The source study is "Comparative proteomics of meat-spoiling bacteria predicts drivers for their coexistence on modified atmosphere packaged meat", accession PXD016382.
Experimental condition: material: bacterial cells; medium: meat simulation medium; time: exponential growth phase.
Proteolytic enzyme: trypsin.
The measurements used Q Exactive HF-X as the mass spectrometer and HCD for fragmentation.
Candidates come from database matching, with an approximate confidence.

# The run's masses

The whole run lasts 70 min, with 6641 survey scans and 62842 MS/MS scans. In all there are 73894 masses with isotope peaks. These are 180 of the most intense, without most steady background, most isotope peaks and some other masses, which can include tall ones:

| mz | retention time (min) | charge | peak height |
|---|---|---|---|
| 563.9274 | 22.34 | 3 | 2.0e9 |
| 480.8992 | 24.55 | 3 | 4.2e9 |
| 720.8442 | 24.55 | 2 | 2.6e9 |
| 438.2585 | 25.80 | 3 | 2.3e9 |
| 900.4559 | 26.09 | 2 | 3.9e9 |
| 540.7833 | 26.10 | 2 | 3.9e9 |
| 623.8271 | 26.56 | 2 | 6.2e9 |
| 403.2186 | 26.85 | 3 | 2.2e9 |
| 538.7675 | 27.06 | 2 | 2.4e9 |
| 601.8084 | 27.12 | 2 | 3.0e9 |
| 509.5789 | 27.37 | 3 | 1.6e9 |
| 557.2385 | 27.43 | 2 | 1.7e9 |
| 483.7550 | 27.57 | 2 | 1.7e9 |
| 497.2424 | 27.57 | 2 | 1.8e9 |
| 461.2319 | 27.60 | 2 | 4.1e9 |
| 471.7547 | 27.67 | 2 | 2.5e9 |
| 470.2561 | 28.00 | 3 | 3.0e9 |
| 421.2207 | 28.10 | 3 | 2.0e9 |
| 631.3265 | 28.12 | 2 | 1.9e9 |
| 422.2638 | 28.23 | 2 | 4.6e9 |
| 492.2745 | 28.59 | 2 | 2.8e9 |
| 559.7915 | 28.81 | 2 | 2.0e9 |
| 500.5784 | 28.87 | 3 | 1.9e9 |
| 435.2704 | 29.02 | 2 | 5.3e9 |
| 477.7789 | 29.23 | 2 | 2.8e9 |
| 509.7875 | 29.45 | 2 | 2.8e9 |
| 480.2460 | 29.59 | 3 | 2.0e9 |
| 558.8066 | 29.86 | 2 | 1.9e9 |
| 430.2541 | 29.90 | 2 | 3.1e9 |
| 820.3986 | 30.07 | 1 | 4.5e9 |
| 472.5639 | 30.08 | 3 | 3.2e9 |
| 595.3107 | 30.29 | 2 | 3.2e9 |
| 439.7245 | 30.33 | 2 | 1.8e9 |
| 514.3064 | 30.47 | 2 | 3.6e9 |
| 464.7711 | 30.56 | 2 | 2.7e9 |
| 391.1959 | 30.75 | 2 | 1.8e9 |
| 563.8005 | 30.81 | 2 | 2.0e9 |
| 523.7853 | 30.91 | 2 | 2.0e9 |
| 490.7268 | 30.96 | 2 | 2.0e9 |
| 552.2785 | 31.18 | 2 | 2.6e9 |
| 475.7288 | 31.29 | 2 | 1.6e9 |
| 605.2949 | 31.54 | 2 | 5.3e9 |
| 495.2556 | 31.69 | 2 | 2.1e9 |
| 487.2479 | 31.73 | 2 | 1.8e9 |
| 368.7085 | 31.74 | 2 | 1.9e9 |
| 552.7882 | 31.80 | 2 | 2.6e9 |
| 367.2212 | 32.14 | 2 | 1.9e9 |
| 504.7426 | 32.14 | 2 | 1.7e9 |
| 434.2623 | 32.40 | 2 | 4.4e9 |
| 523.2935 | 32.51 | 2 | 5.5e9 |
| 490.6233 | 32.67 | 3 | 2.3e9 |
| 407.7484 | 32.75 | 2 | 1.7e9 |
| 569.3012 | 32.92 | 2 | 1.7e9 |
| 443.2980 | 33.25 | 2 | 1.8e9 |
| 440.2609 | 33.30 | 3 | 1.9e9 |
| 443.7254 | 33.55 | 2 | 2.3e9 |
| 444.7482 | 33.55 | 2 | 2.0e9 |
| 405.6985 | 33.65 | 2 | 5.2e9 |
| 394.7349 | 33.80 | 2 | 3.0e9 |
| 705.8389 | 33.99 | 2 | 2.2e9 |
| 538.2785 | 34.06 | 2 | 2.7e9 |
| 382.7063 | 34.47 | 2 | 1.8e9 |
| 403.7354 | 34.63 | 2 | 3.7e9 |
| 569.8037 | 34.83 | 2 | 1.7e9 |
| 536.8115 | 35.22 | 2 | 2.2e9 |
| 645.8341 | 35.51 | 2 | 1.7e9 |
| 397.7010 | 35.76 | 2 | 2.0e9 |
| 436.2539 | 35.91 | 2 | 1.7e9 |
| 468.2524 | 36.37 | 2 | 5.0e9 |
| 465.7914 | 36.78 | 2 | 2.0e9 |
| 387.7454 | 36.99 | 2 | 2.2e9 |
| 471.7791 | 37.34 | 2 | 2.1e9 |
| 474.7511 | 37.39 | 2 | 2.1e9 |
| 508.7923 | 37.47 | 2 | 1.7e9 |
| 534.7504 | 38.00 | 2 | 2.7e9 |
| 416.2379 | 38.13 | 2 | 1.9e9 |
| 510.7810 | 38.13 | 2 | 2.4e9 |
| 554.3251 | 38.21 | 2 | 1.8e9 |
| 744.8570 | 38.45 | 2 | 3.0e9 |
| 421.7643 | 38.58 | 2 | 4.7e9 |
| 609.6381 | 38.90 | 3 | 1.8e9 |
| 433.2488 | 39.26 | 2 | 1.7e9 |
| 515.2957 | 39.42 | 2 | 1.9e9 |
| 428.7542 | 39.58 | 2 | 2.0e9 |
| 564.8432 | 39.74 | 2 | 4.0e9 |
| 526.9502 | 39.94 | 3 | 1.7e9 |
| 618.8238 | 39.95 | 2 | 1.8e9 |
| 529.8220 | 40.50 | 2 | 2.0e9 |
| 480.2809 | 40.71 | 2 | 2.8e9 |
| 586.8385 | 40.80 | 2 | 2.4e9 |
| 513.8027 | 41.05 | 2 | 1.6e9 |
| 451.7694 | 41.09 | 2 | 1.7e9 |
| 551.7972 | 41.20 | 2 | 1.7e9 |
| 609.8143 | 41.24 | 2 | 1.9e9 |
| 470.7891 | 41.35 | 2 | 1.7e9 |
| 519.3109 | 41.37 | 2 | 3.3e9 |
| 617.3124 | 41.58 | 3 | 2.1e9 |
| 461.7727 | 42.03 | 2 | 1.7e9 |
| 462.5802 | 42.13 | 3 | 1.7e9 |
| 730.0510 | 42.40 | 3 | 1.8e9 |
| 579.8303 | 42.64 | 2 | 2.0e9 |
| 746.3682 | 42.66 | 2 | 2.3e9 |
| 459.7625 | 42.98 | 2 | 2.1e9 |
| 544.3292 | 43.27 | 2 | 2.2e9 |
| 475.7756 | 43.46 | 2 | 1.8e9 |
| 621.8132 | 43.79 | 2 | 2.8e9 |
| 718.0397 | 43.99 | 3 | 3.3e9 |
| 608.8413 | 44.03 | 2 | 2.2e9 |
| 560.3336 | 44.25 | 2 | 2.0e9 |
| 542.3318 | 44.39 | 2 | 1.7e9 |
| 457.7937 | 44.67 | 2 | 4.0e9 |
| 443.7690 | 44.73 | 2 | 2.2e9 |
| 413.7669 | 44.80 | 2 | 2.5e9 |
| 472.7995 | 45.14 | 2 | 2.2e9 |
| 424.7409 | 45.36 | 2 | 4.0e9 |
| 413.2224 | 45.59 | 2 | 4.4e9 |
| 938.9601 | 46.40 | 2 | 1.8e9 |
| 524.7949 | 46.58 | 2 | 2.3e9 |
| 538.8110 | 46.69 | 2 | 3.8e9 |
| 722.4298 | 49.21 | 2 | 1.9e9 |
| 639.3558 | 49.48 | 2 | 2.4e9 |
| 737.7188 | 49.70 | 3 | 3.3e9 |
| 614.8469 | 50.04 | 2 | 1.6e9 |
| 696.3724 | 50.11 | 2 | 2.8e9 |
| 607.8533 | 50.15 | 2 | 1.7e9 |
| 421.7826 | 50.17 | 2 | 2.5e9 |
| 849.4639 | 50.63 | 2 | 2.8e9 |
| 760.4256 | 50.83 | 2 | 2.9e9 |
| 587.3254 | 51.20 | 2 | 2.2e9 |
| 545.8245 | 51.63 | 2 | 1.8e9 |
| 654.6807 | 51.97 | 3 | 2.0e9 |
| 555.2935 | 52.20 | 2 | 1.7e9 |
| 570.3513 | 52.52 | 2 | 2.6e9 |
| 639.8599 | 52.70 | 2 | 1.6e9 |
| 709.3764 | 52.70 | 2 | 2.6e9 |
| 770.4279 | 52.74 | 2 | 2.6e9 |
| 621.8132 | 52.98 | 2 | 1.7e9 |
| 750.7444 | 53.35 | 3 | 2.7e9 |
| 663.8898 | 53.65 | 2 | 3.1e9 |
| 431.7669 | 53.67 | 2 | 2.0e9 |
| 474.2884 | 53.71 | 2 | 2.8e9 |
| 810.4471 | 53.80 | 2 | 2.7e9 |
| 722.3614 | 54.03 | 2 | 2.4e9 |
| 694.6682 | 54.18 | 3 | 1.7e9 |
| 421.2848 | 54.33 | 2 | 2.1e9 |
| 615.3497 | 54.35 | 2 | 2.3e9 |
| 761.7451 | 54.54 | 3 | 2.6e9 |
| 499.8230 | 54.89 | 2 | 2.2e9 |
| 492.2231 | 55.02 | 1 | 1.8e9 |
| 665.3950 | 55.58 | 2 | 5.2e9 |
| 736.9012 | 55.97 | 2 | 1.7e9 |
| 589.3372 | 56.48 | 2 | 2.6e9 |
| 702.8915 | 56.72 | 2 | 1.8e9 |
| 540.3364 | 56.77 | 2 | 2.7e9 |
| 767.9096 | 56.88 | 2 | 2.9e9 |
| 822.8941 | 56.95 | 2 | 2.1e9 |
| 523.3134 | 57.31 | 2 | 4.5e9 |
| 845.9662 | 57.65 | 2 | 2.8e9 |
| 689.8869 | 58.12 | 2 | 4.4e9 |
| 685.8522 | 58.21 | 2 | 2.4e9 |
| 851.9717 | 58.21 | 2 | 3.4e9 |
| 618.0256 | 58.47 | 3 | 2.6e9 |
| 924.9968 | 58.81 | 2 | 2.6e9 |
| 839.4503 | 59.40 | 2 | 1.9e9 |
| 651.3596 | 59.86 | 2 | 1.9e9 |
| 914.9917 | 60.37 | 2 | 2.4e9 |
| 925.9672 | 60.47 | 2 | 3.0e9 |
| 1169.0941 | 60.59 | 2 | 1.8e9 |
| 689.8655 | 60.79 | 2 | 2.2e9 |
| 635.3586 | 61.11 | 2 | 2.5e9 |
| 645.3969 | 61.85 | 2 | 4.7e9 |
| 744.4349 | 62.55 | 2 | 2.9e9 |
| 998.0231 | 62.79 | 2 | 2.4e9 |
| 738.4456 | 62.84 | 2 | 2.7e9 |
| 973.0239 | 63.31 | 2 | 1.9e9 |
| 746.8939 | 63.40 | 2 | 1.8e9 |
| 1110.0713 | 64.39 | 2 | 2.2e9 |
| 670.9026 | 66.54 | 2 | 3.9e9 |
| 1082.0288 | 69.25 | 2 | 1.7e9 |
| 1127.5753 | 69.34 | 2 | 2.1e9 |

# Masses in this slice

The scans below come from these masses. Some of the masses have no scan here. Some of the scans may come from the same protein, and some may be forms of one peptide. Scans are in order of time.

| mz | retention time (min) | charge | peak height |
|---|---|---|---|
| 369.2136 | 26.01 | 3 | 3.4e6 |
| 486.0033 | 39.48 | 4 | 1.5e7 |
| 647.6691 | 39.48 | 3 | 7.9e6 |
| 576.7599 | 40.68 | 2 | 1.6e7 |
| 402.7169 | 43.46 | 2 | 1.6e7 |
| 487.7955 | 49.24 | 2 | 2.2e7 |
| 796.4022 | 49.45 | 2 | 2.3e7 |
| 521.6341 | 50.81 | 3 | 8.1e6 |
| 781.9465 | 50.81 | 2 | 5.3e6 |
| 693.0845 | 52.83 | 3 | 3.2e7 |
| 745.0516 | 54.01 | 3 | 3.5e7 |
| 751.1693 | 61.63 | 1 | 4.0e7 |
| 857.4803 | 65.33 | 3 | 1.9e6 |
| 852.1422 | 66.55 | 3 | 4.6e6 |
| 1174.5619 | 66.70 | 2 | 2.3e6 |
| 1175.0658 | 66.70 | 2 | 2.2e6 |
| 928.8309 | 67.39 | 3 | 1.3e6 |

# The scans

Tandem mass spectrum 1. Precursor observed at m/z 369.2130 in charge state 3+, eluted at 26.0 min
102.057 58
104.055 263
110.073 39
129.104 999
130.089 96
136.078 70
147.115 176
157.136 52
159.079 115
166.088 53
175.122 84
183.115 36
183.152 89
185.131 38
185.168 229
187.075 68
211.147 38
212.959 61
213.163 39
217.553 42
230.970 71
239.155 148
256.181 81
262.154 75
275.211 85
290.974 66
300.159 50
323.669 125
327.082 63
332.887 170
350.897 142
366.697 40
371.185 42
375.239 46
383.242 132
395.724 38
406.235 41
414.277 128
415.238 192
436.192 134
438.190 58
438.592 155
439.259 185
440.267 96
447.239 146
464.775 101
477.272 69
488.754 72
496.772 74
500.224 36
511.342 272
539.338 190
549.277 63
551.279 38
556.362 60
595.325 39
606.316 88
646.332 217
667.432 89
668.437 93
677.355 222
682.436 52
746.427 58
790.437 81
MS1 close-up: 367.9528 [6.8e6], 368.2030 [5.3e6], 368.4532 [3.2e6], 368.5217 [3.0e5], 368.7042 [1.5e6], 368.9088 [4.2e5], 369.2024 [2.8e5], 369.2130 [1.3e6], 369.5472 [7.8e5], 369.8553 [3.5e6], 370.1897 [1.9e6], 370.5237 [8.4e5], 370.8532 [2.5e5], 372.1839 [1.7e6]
Potential peptides: {"LVM[+15.9949]GM[+15.9949]KPGLK": "99%"}
Protein: Dihydrofolate synthase/folylpolyglutamate synthase (RAK27_16295, A0AAW9K7N2)
Matched peaks: [(129.104, "y1-H2O"), (104.055, "Imm-M"), (185.168, "a2"), (415.238, "y8-CH4SO^2"), (147.115, "y1"), (447.239, "y8^2"), (414.277, "y4"), (464.775, "y9-CH4SO^2"), (130.089, "y1-NH3"), (496.772, "y9^2"), (746.427, "y7"), (682.436, "y7-CH4SO"), (213.163, "b2")]

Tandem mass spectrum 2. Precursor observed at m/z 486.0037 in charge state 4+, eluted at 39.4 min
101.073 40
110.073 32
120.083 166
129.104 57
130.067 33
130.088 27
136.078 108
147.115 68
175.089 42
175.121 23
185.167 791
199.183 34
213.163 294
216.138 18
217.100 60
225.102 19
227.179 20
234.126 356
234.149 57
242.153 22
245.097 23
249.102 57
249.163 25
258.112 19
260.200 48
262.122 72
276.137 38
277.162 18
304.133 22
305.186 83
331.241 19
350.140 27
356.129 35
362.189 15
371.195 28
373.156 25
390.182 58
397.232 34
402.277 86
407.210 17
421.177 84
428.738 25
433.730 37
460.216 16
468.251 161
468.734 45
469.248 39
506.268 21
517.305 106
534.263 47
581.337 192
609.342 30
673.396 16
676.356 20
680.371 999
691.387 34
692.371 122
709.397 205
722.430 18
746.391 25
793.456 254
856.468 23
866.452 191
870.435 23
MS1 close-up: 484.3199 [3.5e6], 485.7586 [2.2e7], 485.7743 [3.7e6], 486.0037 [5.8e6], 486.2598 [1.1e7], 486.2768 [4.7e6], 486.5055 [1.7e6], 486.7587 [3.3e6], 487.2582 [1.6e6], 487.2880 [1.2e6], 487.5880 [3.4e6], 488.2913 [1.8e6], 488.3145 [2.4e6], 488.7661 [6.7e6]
Potential peptides: {"VYSHETGLAIGHEQMLR": "80%", "IYSHETGLAVGHEQMLR": "10%"}
Protein: Dihydrofolate synthase/folylpolyglutamate synthase (RAK27_16295, A0AAW9K7N2), if the peptide is right
Matched peaks for the leading candidate: [(136.078, "Imm-Y"), (110.073, "Imm-H"), (175.121, "y1"), (870.435, "y7"), (676.356, "y5"), (407.210, "y6^2")]

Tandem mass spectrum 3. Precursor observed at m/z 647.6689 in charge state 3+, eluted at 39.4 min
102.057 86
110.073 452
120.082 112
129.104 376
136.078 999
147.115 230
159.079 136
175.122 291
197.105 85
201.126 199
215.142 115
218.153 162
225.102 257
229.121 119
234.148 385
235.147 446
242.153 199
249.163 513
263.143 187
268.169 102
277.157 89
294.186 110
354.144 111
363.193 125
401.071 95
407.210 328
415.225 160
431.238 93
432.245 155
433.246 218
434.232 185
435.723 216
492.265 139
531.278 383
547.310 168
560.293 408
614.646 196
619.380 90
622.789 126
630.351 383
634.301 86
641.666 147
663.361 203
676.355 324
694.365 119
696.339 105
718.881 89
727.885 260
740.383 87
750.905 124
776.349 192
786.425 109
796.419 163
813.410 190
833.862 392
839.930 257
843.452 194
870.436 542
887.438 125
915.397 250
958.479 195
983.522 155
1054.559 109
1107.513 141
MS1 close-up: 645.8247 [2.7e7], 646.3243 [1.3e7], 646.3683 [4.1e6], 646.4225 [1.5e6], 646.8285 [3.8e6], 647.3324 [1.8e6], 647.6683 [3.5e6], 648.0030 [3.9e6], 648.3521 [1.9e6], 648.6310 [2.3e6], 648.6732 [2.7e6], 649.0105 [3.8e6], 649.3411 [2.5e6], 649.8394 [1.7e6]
Potential peptides: {"VYSHETGLAIGHEQMLR": "99%"}
Protein: Dihydrofolate synthase/folylpolyglutamate synthase (RAK27_16295, A0AAW9K7N2)
Matched peaks: [(136.078, "Imm-Y"), (870.436, "y7"), (110.073, "Imm-H"), (235.147, "a2"), (560.293, "y15^3"), (531.278, "y14^3"), (407.210, "y6^2"), (676.355, "y5"), (175.122, "y1"), (727.885, "y13^2"), (839.930, "y15^2"), (225.102, "SH internal"), (435.723, "y7^2"), (663.361, "y12^2"), (242.153, "GLA internal"), (614.646, "y16^3"), (958.479, "b9"), (813.410, "y6"), (263.143, "b2"), (547.310, "y4"), (796.419, "y14^2"), (983.522, "y8"), (641.666, "precursor-H2O^3"), (492.265, "y8^2"), (159.079, "TG internal"), (887.438, "b8"), (354.144, "SHE internal"), (1054.559, "y9"), (718.881, "y13-H2O^2"), (102.057, "Imm-E"), (197.105, "SH-CO internal")]

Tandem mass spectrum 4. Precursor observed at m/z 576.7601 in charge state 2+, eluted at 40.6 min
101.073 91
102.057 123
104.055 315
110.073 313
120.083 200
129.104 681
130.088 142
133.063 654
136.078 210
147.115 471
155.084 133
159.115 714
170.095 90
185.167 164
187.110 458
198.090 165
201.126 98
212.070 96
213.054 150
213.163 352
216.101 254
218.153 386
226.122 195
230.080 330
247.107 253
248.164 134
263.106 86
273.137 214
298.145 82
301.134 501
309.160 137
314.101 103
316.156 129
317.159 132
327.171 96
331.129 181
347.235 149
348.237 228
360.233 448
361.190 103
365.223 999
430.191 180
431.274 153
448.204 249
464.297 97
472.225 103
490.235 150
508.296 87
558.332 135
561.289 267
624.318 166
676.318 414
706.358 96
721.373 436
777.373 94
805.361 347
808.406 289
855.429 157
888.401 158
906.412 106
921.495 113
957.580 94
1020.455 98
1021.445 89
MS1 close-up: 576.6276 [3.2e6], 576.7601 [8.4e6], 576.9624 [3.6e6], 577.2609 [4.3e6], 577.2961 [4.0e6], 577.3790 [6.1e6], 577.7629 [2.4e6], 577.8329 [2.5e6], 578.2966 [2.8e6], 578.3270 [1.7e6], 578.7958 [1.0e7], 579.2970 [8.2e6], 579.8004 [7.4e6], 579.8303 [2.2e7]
Potential peptides: {"HYFLDETNN": "99%"}
Protein: Dihydrofolate synthase/folylpolyglutamate synthase (RAK27_16295, A0AAW9K7N2)
Matched peaks: [(133.063, "y1"), (301.134, "b2"), (676.318, "b5"), (805.361, "b6"), (230.080, "y2-NH3"), (110.073, "Imm-H"), (561.289, "b4"), (247.107, "y2"), (448.204, "b3"), (273.137, "a2"), (136.078, "Imm-Y"), (120.083, "Imm-F"), (331.129, "y3-NH3"), (430.191, "b3-H2O"), (888.401, "b7-H2O"), (102.057, "Imm-E"), (906.412, "b7"), (1020.455, "b8")]

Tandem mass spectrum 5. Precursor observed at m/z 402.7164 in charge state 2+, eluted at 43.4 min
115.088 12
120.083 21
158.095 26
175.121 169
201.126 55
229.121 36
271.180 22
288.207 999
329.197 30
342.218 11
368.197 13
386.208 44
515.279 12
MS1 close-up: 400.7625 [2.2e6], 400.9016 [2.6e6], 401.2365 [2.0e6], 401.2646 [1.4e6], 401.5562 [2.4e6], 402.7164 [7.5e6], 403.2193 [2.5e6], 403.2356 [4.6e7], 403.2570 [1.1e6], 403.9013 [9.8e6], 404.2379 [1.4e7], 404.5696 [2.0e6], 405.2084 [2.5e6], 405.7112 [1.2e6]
Potential peptides: {"AAFWPGR": "98%"}
Protein: Dihydrofolate synthase/folylpolyglutamate synthase (RAK27_16295, A0AAW9K7N2)
Matched peaks: [(175.121, "y1"), (329.197, "y3"), (158.095, "y1-NH3"), (120.083, "Imm-F"), (115.088, "a2"), (515.279, "y4")]

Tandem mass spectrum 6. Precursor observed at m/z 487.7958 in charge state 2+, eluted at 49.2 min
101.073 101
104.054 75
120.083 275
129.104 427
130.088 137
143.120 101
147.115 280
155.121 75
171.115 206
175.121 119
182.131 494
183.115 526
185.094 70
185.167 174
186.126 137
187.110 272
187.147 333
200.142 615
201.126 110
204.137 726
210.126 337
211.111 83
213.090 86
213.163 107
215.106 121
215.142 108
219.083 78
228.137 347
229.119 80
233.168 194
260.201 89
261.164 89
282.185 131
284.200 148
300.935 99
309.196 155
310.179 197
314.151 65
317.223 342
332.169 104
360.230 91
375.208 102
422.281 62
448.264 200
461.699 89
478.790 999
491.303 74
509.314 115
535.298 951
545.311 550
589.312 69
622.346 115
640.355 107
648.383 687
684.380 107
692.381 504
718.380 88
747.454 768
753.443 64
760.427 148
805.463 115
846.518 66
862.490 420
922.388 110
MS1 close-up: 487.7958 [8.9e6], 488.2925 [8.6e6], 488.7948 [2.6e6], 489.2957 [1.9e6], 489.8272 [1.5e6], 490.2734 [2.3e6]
Potential peptides: {"QVVLSMLGK": "99%"}
Protein: Dihydrofolate synthase/folylpolyglutamate synthase (RAK27_16295, A0AAW9K7N2)
Matched peaks: [(478.790, "precursor-H2O^2"), (535.298, "y5"), (747.454, "y7"), (204.137, "y2"), (648.383, "y6"), (200.142, "a2"), (183.115, "LS-H2O internal"), (129.104, "y1-H2O"), (228.137, "b2"), (317.223, "y3"), (210.126, "b2-H2O"), (147.115, "y1"), (187.110, "y2-NH3"), (171.115, "LG internal"), (448.264, "y4"), (310.179, "b3-NH3"), (185.167, "VL-CO internal"), (309.196, "b3-H2O"), (186.126, "y2-H2O"), (130.088, "y1-NH3"), (509.314, "b5-H2O"), (201.126, "LS internal"), (640.355, "b6-H2O"), (213.163, "VL internal"), (332.169, "LSM internal"), (101.073, "a1"), (143.120, "LG-CO internal"), (211.111, "b2-NH3"), (219.083, "SM internal"), (104.054, "Imm-M"), (846.518, "y8"), (753.443, "b7-H2O"), (422.281, "b4-H2O")]

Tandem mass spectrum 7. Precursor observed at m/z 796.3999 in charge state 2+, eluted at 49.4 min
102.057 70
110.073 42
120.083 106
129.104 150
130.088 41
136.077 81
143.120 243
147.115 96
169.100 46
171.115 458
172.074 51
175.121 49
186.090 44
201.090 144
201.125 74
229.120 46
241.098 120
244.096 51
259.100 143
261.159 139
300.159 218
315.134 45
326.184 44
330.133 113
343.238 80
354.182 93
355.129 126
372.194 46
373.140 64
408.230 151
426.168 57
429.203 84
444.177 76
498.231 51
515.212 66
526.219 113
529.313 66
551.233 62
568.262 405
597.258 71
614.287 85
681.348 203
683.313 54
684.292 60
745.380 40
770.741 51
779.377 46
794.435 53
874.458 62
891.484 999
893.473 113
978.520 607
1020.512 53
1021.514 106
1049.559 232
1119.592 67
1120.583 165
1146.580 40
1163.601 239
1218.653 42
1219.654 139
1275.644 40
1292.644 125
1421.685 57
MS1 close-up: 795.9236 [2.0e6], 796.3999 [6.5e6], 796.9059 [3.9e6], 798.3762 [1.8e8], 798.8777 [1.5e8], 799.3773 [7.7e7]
Potential peptides: {"VAEENASPLLC[+57.0215]FNK": "90%"}
Protein: Dihydrofolate synthase/folylpolyglutamate synthase (RAK27_16295, A0AAW9K7N2)
Matched peaks: [(891.484, "y7"), (978.520, "y8"), (171.115, "b2"), (568.262, "y4"), (143.120, "a2"), (1163.601, "y10"), (1049.559, "y9"), (300.159, "b3"), (681.348, "y5"), (408.230, "y3"), (129.104, "y1-H2O"), (201.090, "AE internal"), (261.159, "y2"), (355.129, "EEN-H2O internal"), (1292.644, "y11"), (526.219, "b5-NH3"), (330.133, "AEE internal"), (120.083, "Imm-F"), (147.115, "y1"), (614.287, "b6"), (429.203, "b4"), (444.177, "AEEN internal"), (597.258, "b6-NH3"), (102.057, "Imm-E"), (373.140, "EEN internal"), (551.233, "y4-NH3"), (874.458, "y7-NH3"), (684.292, "b7-NH3"), (1421.685, "y12"), (683.313, "b7-H2O"), (794.435, "y6"), (244.096, "EN internal"), (315.134, "ENA internal"), (186.090, "NA internal"), (130.088, "y1-NH3"), (745.380, "PLLC[+57.0215]FN internal"), (1146.580, "y10-NH3")]

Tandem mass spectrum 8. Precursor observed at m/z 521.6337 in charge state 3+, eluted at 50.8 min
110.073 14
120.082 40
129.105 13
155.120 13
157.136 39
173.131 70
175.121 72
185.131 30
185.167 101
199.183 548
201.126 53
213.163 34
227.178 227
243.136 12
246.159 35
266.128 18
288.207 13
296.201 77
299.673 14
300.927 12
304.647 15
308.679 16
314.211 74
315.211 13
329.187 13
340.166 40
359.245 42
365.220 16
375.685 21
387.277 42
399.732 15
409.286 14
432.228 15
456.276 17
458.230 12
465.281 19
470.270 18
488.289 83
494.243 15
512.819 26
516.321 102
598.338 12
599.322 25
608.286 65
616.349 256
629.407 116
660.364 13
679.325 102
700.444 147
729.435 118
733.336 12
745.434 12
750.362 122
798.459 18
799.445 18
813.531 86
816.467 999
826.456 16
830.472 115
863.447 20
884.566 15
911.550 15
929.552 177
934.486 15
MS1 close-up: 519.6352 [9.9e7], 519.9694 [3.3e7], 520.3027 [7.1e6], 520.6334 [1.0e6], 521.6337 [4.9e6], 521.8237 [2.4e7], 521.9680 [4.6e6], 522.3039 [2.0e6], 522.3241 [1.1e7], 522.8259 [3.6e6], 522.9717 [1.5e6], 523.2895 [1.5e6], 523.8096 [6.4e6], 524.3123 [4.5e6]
Potential peptides: {"HQVENAALALEVLR": "99%"}
Protein: Dihydrofolate synthase/folylpolyglutamate synthase (RAK27_16295, A0AAW9K7N2)
Matched peaks: [(700.444, "y6"), (750.362, "b7"), (629.407, "y5"), (679.325, "b6"), (516.321, "y4"), (813.531, "y7"), (175.121, "y1"), (608.286, "b5"), (387.277, "y3"), (340.166, "b6^2"), (375.685, "b7^2"), (863.447, "b8"), (266.128, "b2"), (934.486, "b9"), (884.566, "y8"), (494.243, "b4"), (304.647, "b5^2"), (432.228, "b8^2"), (110.073, "Imm-H"), (288.207, "y2"), (315.211, "y5^2"), (733.336, "b7-NH3")]

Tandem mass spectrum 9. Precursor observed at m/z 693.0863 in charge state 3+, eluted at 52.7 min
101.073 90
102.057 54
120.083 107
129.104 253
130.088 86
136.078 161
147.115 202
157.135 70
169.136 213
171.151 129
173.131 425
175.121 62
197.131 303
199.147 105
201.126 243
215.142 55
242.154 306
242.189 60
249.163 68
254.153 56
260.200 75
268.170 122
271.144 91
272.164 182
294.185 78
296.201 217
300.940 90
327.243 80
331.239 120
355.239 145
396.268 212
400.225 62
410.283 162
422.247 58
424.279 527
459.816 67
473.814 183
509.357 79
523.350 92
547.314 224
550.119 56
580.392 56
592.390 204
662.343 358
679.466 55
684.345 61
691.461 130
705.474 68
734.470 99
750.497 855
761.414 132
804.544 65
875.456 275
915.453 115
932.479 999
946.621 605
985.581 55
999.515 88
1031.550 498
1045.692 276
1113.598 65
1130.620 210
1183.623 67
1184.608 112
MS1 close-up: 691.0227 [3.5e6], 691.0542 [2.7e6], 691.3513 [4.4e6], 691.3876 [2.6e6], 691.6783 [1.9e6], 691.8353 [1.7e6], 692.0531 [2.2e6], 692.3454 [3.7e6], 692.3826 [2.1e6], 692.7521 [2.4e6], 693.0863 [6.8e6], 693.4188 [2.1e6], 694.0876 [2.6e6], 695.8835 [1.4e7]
Potential peptides: {"AGIIKPGIPVVVGNVDSEALK as its M+1 isotope": "99%"}
Protein: Dihydrofolate synthase/folylpolyglutamate synthase (RAK27_16295, A0AAW9K7N2)
Matched peaks: [(932.479, "y9"), (750.497, "b8"), (946.621, "b10"), (424.279, "b9^2"), (1031.550, "y10"), (662.343, "y6"), (242.154, "b3"), (197.131, "PV internal"), (1045.692, "b11"), (875.456, "y8"), (129.104, "y1-H2O"), (547.314, "y5"), (296.201, "PVV internal"), (169.136, "PV-CO internal"), (396.268, "IKPG internal"), (1130.620, "y11"), (592.390, "b13-H2O^2"), (147.115, "y1"), (473.814, "b10^2"), (355.239, "b4"), (761.414, "y7"), (171.151, "VV-CO internal"), (268.170, "PGI internal"), (331.239, "y3"), (915.453, "y9-NH3"), (199.147, "VV internal"), (523.350, "b11^2"), (271.144, "VGN internal"), (101.073, "a2"), (130.088, "y1-NH3"), (327.243, "a4"), (260.200, "y2"), (1113.598, "y11-NH3"), (242.189, "y2-H2O"), (580.392, "b6"), (102.057, "Imm-E")]

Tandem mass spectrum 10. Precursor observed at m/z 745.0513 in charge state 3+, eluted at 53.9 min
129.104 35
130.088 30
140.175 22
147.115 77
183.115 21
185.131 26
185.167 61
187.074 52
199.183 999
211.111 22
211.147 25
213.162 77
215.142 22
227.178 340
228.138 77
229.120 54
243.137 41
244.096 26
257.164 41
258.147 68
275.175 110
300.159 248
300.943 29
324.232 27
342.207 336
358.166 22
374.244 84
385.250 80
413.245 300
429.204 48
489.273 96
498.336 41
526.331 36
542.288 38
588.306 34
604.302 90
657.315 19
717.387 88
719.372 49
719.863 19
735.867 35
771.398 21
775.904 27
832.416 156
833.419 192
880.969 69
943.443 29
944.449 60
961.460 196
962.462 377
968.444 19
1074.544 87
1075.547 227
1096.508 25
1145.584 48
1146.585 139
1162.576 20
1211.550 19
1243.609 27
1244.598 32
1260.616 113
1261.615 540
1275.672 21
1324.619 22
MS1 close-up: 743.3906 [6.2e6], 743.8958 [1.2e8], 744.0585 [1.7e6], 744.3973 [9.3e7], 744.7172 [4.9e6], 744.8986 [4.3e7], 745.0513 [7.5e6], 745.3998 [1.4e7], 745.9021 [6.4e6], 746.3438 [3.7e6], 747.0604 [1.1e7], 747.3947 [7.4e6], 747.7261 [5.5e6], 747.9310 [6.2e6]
Potential peptides: {"INEDPLIILDGAHNEPAMNR as its M+1 isotope": "60%", "IN[+0.9840]EDPLIILDGAHNEPAMNR": "15%"}
Protein: Dihydrofolate synthase/folylpolyglutamate synthase (RAK27_16295, A0AAW9K7N2), if the peptide is right
Matched peaks for the leading candidate: [(228.138, "b2"), (880.969, "y16^2"), (588.306, "y5"), (775.904, "y14^2"), (1096.508, "y10"), (211.111, "b2-NH3"), (1324.619, "y12"), (968.444, "y8"), (1211.550, "y11")]

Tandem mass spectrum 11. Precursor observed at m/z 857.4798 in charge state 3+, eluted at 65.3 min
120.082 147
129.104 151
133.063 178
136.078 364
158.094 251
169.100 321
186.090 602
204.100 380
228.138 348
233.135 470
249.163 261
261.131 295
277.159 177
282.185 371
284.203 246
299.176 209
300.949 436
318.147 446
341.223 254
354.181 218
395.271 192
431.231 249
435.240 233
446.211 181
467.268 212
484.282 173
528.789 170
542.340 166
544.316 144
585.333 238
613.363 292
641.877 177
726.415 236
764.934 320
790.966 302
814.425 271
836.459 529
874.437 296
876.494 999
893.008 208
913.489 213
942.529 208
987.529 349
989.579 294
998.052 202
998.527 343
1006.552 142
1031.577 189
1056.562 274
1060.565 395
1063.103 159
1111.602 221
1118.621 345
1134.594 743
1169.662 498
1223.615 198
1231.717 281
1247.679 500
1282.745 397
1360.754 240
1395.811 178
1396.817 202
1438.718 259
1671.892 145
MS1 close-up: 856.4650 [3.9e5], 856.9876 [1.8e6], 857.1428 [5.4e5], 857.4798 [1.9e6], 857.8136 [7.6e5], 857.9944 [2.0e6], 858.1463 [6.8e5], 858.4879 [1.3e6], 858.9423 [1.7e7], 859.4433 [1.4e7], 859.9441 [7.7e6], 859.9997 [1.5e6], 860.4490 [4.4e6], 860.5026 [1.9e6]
Potential peptides: {"M[+15.9949]LGQLQVLPNVHLILTSFDYPR": "90%"}
Protein: Dihydrofolate synthase/folylpolyglutamate synthase (RAK27_16295, A0AAW9K7N2)
Matched peaks: [(836.459, "y14^2"), (233.135, "a2"), (318.147, "b3"), (136.078, "Imm-Y"), (1118.621, "y19-NH3^2"), (261.131, "b2"), (341.223, "LQV internal"), (158.094, "y1-NH3"), (435.240, "y3"), (1111.602, "y9"), (299.176, "LGQ internal"), (942.529, "y16^2"), (893.008, "y15^2"), (998.052, "y17-NH3^2"), (446.211, "b4"), (1063.103, "y18^2"), (120.082, "Imm-F"), (1671.892, "y14"), (1006.552, "y17^2")]
Another precursor seems to contribute: KEELIDTLNILLNAN [z=2] - y1 133.063, y2 204.100, y4 431.231, y5 544.316, b5 613.363, b9 1056.562, b11 1282.745

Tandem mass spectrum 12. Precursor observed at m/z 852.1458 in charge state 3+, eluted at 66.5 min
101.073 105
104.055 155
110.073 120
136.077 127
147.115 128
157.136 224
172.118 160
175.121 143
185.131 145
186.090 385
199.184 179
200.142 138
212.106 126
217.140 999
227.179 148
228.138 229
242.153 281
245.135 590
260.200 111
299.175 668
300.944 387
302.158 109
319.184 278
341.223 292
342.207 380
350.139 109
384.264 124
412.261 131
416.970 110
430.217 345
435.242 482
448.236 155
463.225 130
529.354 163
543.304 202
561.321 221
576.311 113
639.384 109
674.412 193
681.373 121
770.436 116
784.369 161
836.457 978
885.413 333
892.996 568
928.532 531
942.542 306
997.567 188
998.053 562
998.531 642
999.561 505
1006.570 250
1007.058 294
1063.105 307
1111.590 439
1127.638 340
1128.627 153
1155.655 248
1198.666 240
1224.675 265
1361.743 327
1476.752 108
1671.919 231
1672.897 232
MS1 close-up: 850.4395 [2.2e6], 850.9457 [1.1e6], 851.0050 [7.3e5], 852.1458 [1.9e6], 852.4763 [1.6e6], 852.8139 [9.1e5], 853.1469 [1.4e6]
Relative to scan 11, the neutral mass is about 16.00 Da lighter. Recurring here: that scan's y3, y9, y14, y14^2, y15^2, y16^2, y17^2 and y18^2. Shifted by that mass: that scan's b2 to 245.135, b4 to 430.217.
Potential peptides: {"MLGQLQVLPNVHLILTSFDYPR": "99%"}
Protein: Dihydrofolate synthase/folylpolyglutamate synthase (RAK27_16295, A0AAW9K7N2)
Matched peaks: [(217.140, "a2"), (836.457, "y14^2"), (299.175, "LGQ internal"), (245.135, "b2"), (892.996, "y15^2"), (998.053, "y17-NH3^2"), (435.242, "y3"), (1111.590, "y9"), (186.090, "GQ internal"), (430.217, "b4"), (885.413, "y7"), (1361.743, "y11"), (1063.105, "y18^2"), (942.542, "y16^2"), (341.223, "LQV internal"), (242.153, "QL internal"), (1224.675, "y10"), (1006.570, "y17^2"), (1155.655, "y20^2"), (1671.919, "y14"), (228.138, "QV internal"), (561.321, "PNVHL internal"), (543.304, "b5"), (674.412, "PNVHLI internal"), (997.567, "y17-H2O^2"), (784.369, "y6"), (104.055, "Imm-M"), (448.236, "PNVH internal"), (175.121, "y1"), (200.142, "QV-CO internal"), (412.261, "LGQL internal"), (136.077, "Imm-Y"), (212.106, "PN internal"), (681.373, "y11^2"), (110.073, "Imm-H"), (770.436, "b7"), (350.139, "SFD internal"), (302.158, "b3"), (101.073, "Imm-Q")]
Another precursor seems to contribute: LLDYAQAGDNIGALLR [z=2] - b2 227.179, b3 342.207, y5 529.354, b5 576.311, y9 928.532, y11 1127.638, y12 1198.666

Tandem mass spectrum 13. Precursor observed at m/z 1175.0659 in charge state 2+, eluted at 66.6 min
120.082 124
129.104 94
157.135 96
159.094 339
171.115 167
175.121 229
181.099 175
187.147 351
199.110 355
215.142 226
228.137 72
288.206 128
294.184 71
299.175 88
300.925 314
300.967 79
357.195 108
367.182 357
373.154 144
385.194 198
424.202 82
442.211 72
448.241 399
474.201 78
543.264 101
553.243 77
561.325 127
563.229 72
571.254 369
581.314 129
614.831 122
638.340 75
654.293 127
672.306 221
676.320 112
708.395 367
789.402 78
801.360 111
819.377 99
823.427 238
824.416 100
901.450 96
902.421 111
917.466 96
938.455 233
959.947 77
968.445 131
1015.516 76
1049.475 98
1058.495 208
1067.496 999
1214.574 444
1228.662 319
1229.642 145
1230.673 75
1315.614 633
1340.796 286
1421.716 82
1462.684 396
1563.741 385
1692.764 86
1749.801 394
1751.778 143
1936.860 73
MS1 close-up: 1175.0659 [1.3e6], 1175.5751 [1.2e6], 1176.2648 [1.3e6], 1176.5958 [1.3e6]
Potential peptides: {"TLPTWGETFTFEDDFIC[+57.0215]LR as its M+1 isotope": "99%"}
Protein: Dihydrofolate synthase/folylpolyglutamate synthase (RAK27_16295, A0AAW9K7N2)
Matched peaks: [(1067.496, "y8"), (1315.614, "y10"), (1214.574, "y9"), (448.241, "y3"), (1462.684, "y11"), (1749.801, "y14"), (1563.741, "y12"), (708.395, "y5"), (367.182, "PTW-H2O internal"), (199.110, "PT internal"), (187.147, "a2"), (159.094, "Imm-W"), (823.427, "y6"), (938.455, "y7"), (175.121, "y1"), (215.142, "b2"), (672.306, "PTWGET internal"), (1058.495, "y17-H2O^2"), (385.194, "PTW internal"), (181.099, "PT-H2O internal"), (171.115, "PT-CO internal"), (373.154, "WGE internal"), (968.445, "y15^2"), (581.314, "b5-H2O"), (288.206, "y2"), (561.325, "y4"), (120.082, "Imm-F"), (1049.475, "y8-H2O"), (1692.764, "y13"), (474.201, "TWGE internal"), (638.340, "b6-H2O"), (442.211, "PTWG internal"), (294.184, "b3-H2O")]

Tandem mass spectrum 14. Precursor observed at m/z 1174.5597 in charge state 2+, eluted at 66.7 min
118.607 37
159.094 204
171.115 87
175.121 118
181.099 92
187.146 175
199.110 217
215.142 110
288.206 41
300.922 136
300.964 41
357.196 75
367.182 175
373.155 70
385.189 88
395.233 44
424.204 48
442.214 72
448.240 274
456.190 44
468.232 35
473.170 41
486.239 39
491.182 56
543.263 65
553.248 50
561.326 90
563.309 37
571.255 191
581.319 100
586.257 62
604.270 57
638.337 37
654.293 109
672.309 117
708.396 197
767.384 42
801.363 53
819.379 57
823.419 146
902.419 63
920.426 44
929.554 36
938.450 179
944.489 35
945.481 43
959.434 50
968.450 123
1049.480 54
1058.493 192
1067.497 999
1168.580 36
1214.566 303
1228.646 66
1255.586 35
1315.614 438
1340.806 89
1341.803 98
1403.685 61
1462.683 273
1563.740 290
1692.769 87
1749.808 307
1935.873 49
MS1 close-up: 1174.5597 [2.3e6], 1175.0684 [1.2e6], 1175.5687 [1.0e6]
Potential peptides: {"TLPTWGETFTFEDDFIC[+57.0215]LR": "99%"}
Protein: Dihydrofolate synthase/folylpolyglutamate synthase (RAK27_16295, A0AAW9K7N2)
Matched peaks: [(1067.497, "y8"), (1315.614, "y10"), (1749.808, "y14"), (1214.566, "y9"), (1563.740, "y12"), (448.240, "y3"), (1462.683, "y11"), (199.110, "PT internal"), (159.094, "Imm-W"), (708.396, "y5"), (1058.493, "y17-H2O^2"), (571.255, "PTWGE internal"), (938.450, "y7"), (187.146, "a2"), (367.182, "PTW-H2O internal"), (823.419, "y6"), (968.450, "y15^2"), (175.121, "y1"), (672.309, "PTWGET internal"), (215.142, "b2"), (581.319, "b5-H2O"), (181.099, "PT-H2O internal"), (561.326, "y4"), (385.189, "PTW internal"), (171.115, "PT-CO internal"), (1692.769, "y13"), (442.214, "PTWG internal"), (373.155, "WGE internal"), (1049.480, "y8-H2O"), (959.434, "y15-H2O^2"), (1935.873, "y15"), (395.233, "b4-H2O"), (767.384, "b7-H2O"), (288.206, "y2"), (638.337, "b6-H2O")]

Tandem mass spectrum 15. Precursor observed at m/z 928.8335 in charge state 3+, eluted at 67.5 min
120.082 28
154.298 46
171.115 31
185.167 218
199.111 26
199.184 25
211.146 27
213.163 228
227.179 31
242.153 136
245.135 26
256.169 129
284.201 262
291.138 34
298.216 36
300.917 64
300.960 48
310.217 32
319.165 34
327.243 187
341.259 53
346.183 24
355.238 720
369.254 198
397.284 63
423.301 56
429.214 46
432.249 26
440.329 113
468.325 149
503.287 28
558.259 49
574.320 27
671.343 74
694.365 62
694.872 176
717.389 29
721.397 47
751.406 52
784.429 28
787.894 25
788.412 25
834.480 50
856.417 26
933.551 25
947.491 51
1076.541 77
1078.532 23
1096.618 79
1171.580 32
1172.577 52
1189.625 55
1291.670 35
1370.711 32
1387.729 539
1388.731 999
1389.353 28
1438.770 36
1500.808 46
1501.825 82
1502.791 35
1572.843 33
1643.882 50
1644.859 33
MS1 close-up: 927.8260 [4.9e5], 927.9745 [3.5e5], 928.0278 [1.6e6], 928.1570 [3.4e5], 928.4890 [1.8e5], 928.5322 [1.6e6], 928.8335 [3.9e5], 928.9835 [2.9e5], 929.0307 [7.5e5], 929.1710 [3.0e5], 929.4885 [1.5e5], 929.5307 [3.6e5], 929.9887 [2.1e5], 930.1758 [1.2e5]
Potential peptides: {"LVETLKNDFEQQEIYVLFAALGDK as its M+1 isotope": "90%"}
Protein: Dihydrofolate synthase/folylpolyglutamate synthase (RAK27_16295, A0AAW9K7N2)
Matched peaks: [(213.163, "b2"), (185.167, "a2"), (1096.618, "y10"), (1189.625, "b10"), (834.480, "y8"), (721.397, "y7"), (319.165, "y3"), (120.082, "Imm-F"), (503.287, "y5"), (574.320, "y6"), (432.249, "y4"), (933.551, "y9"), (787.894, "b13^2")]

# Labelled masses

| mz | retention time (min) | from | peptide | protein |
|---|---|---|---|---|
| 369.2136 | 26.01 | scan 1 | LVM[+15.9949]GM[+15.9949]KPGLK | Dihydrofolate synthase/folylpolyglutamate synthase (A0AAW9K7N2) |
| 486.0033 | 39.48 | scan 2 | VYSHETGLAIGHEQMLR (uncertain) | Dihydrofolate synthase/folylpolyglutamate synthase (A0AAW9K7N2), if the peptide is right |
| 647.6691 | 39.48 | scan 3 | VYSHETGLAIGHEQMLR | Dihydrofolate synthase/folylpolyglutamate synthase (A0AAW9K7N2) |
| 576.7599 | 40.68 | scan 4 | HYFLDETNN | Dihydrofolate synthase/folylpolyglutamate synthase (A0AAW9K7N2) |
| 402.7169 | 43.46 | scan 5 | AAFWPGR | Dihydrofolate synthase/folylpolyglutamate synthase (A0AAW9K7N2) |
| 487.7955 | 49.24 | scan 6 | QVVLSMLGK | Dihydrofolate synthase/folylpolyglutamate synthase (A0AAW9K7N2) |
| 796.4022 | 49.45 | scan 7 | VAEENASPLLC[+57.0215]FNK | Dihydrofolate synthase/folylpolyglutamate synthase (A0AAW9K7N2) |
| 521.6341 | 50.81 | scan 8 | HQVENAALALEVLR | Dihydrofolate synthase/folylpolyglutamate synthase (A0AAW9K7N2) |
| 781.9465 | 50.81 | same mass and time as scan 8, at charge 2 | HQVENAALALEVLR | Dihydrofolate synthase/folylpolyglutamate synthase (A0AAW9K7N2) |
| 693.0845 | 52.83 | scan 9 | AGIIKPGIPVVVGNVDSEALK as its M+1 isotope | Dihydrofolate synthase/folylpolyglutamate synthase (A0AAW9K7N2) |
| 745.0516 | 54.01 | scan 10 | INEDPLIILDGAHNEPAMNR as its M+1 isotope (uncertain) | Dihydrofolate synthase/folylpolyglutamate synthase (A0AAW9K7N2), if the peptide is right |
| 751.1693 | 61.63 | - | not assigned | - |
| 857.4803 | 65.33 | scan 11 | M[+15.9949]LGQLQVLPNVHLILTSFDYPR | Dihydrofolate synthase/folylpolyglutamate synthase (A0AAW9K7N2) |
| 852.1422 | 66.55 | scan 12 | MLGQLQVLPNVHLILTSFDYPR | Dihydrofolate synthase/folylpolyglutamate synthase (A0AAW9K7N2) |
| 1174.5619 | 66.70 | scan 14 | TLPTWGETFTFEDDFIC[+57.0215]LR | Dihydrofolate synthase/folylpolyglutamate synthase (A0AAW9K7N2) |
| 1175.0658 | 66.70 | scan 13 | TLPTWGETFTFEDDFIC[+57.0215]LR as its M+1 isotope | Dihydrofolate synthase/folylpolyglutamate synthase (A0AAW9K7N2) |
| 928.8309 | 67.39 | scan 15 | LVETLKNDFEQQEIYVLFAALGDK as its M+1 isotope | Dihydrofolate synthase/folylpolyglutamate synthase (A0AAW9K7N2) |

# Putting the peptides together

- Scans 1, 3, 4, 5, 6, 7, 8, 9, 11, 12, 13, 14 and 15: 11 peptides of Dihydrofolate synthase/folylpolyglutamate synthase (RAK27_16295, A0AAW9K7N2). These scans cover residues 16-25, 187-207, 212-225, 234-292, 296-302, 326-349, 354-375 and 427-435 of its 435 residues. Scans 2 and 10 may belong here too.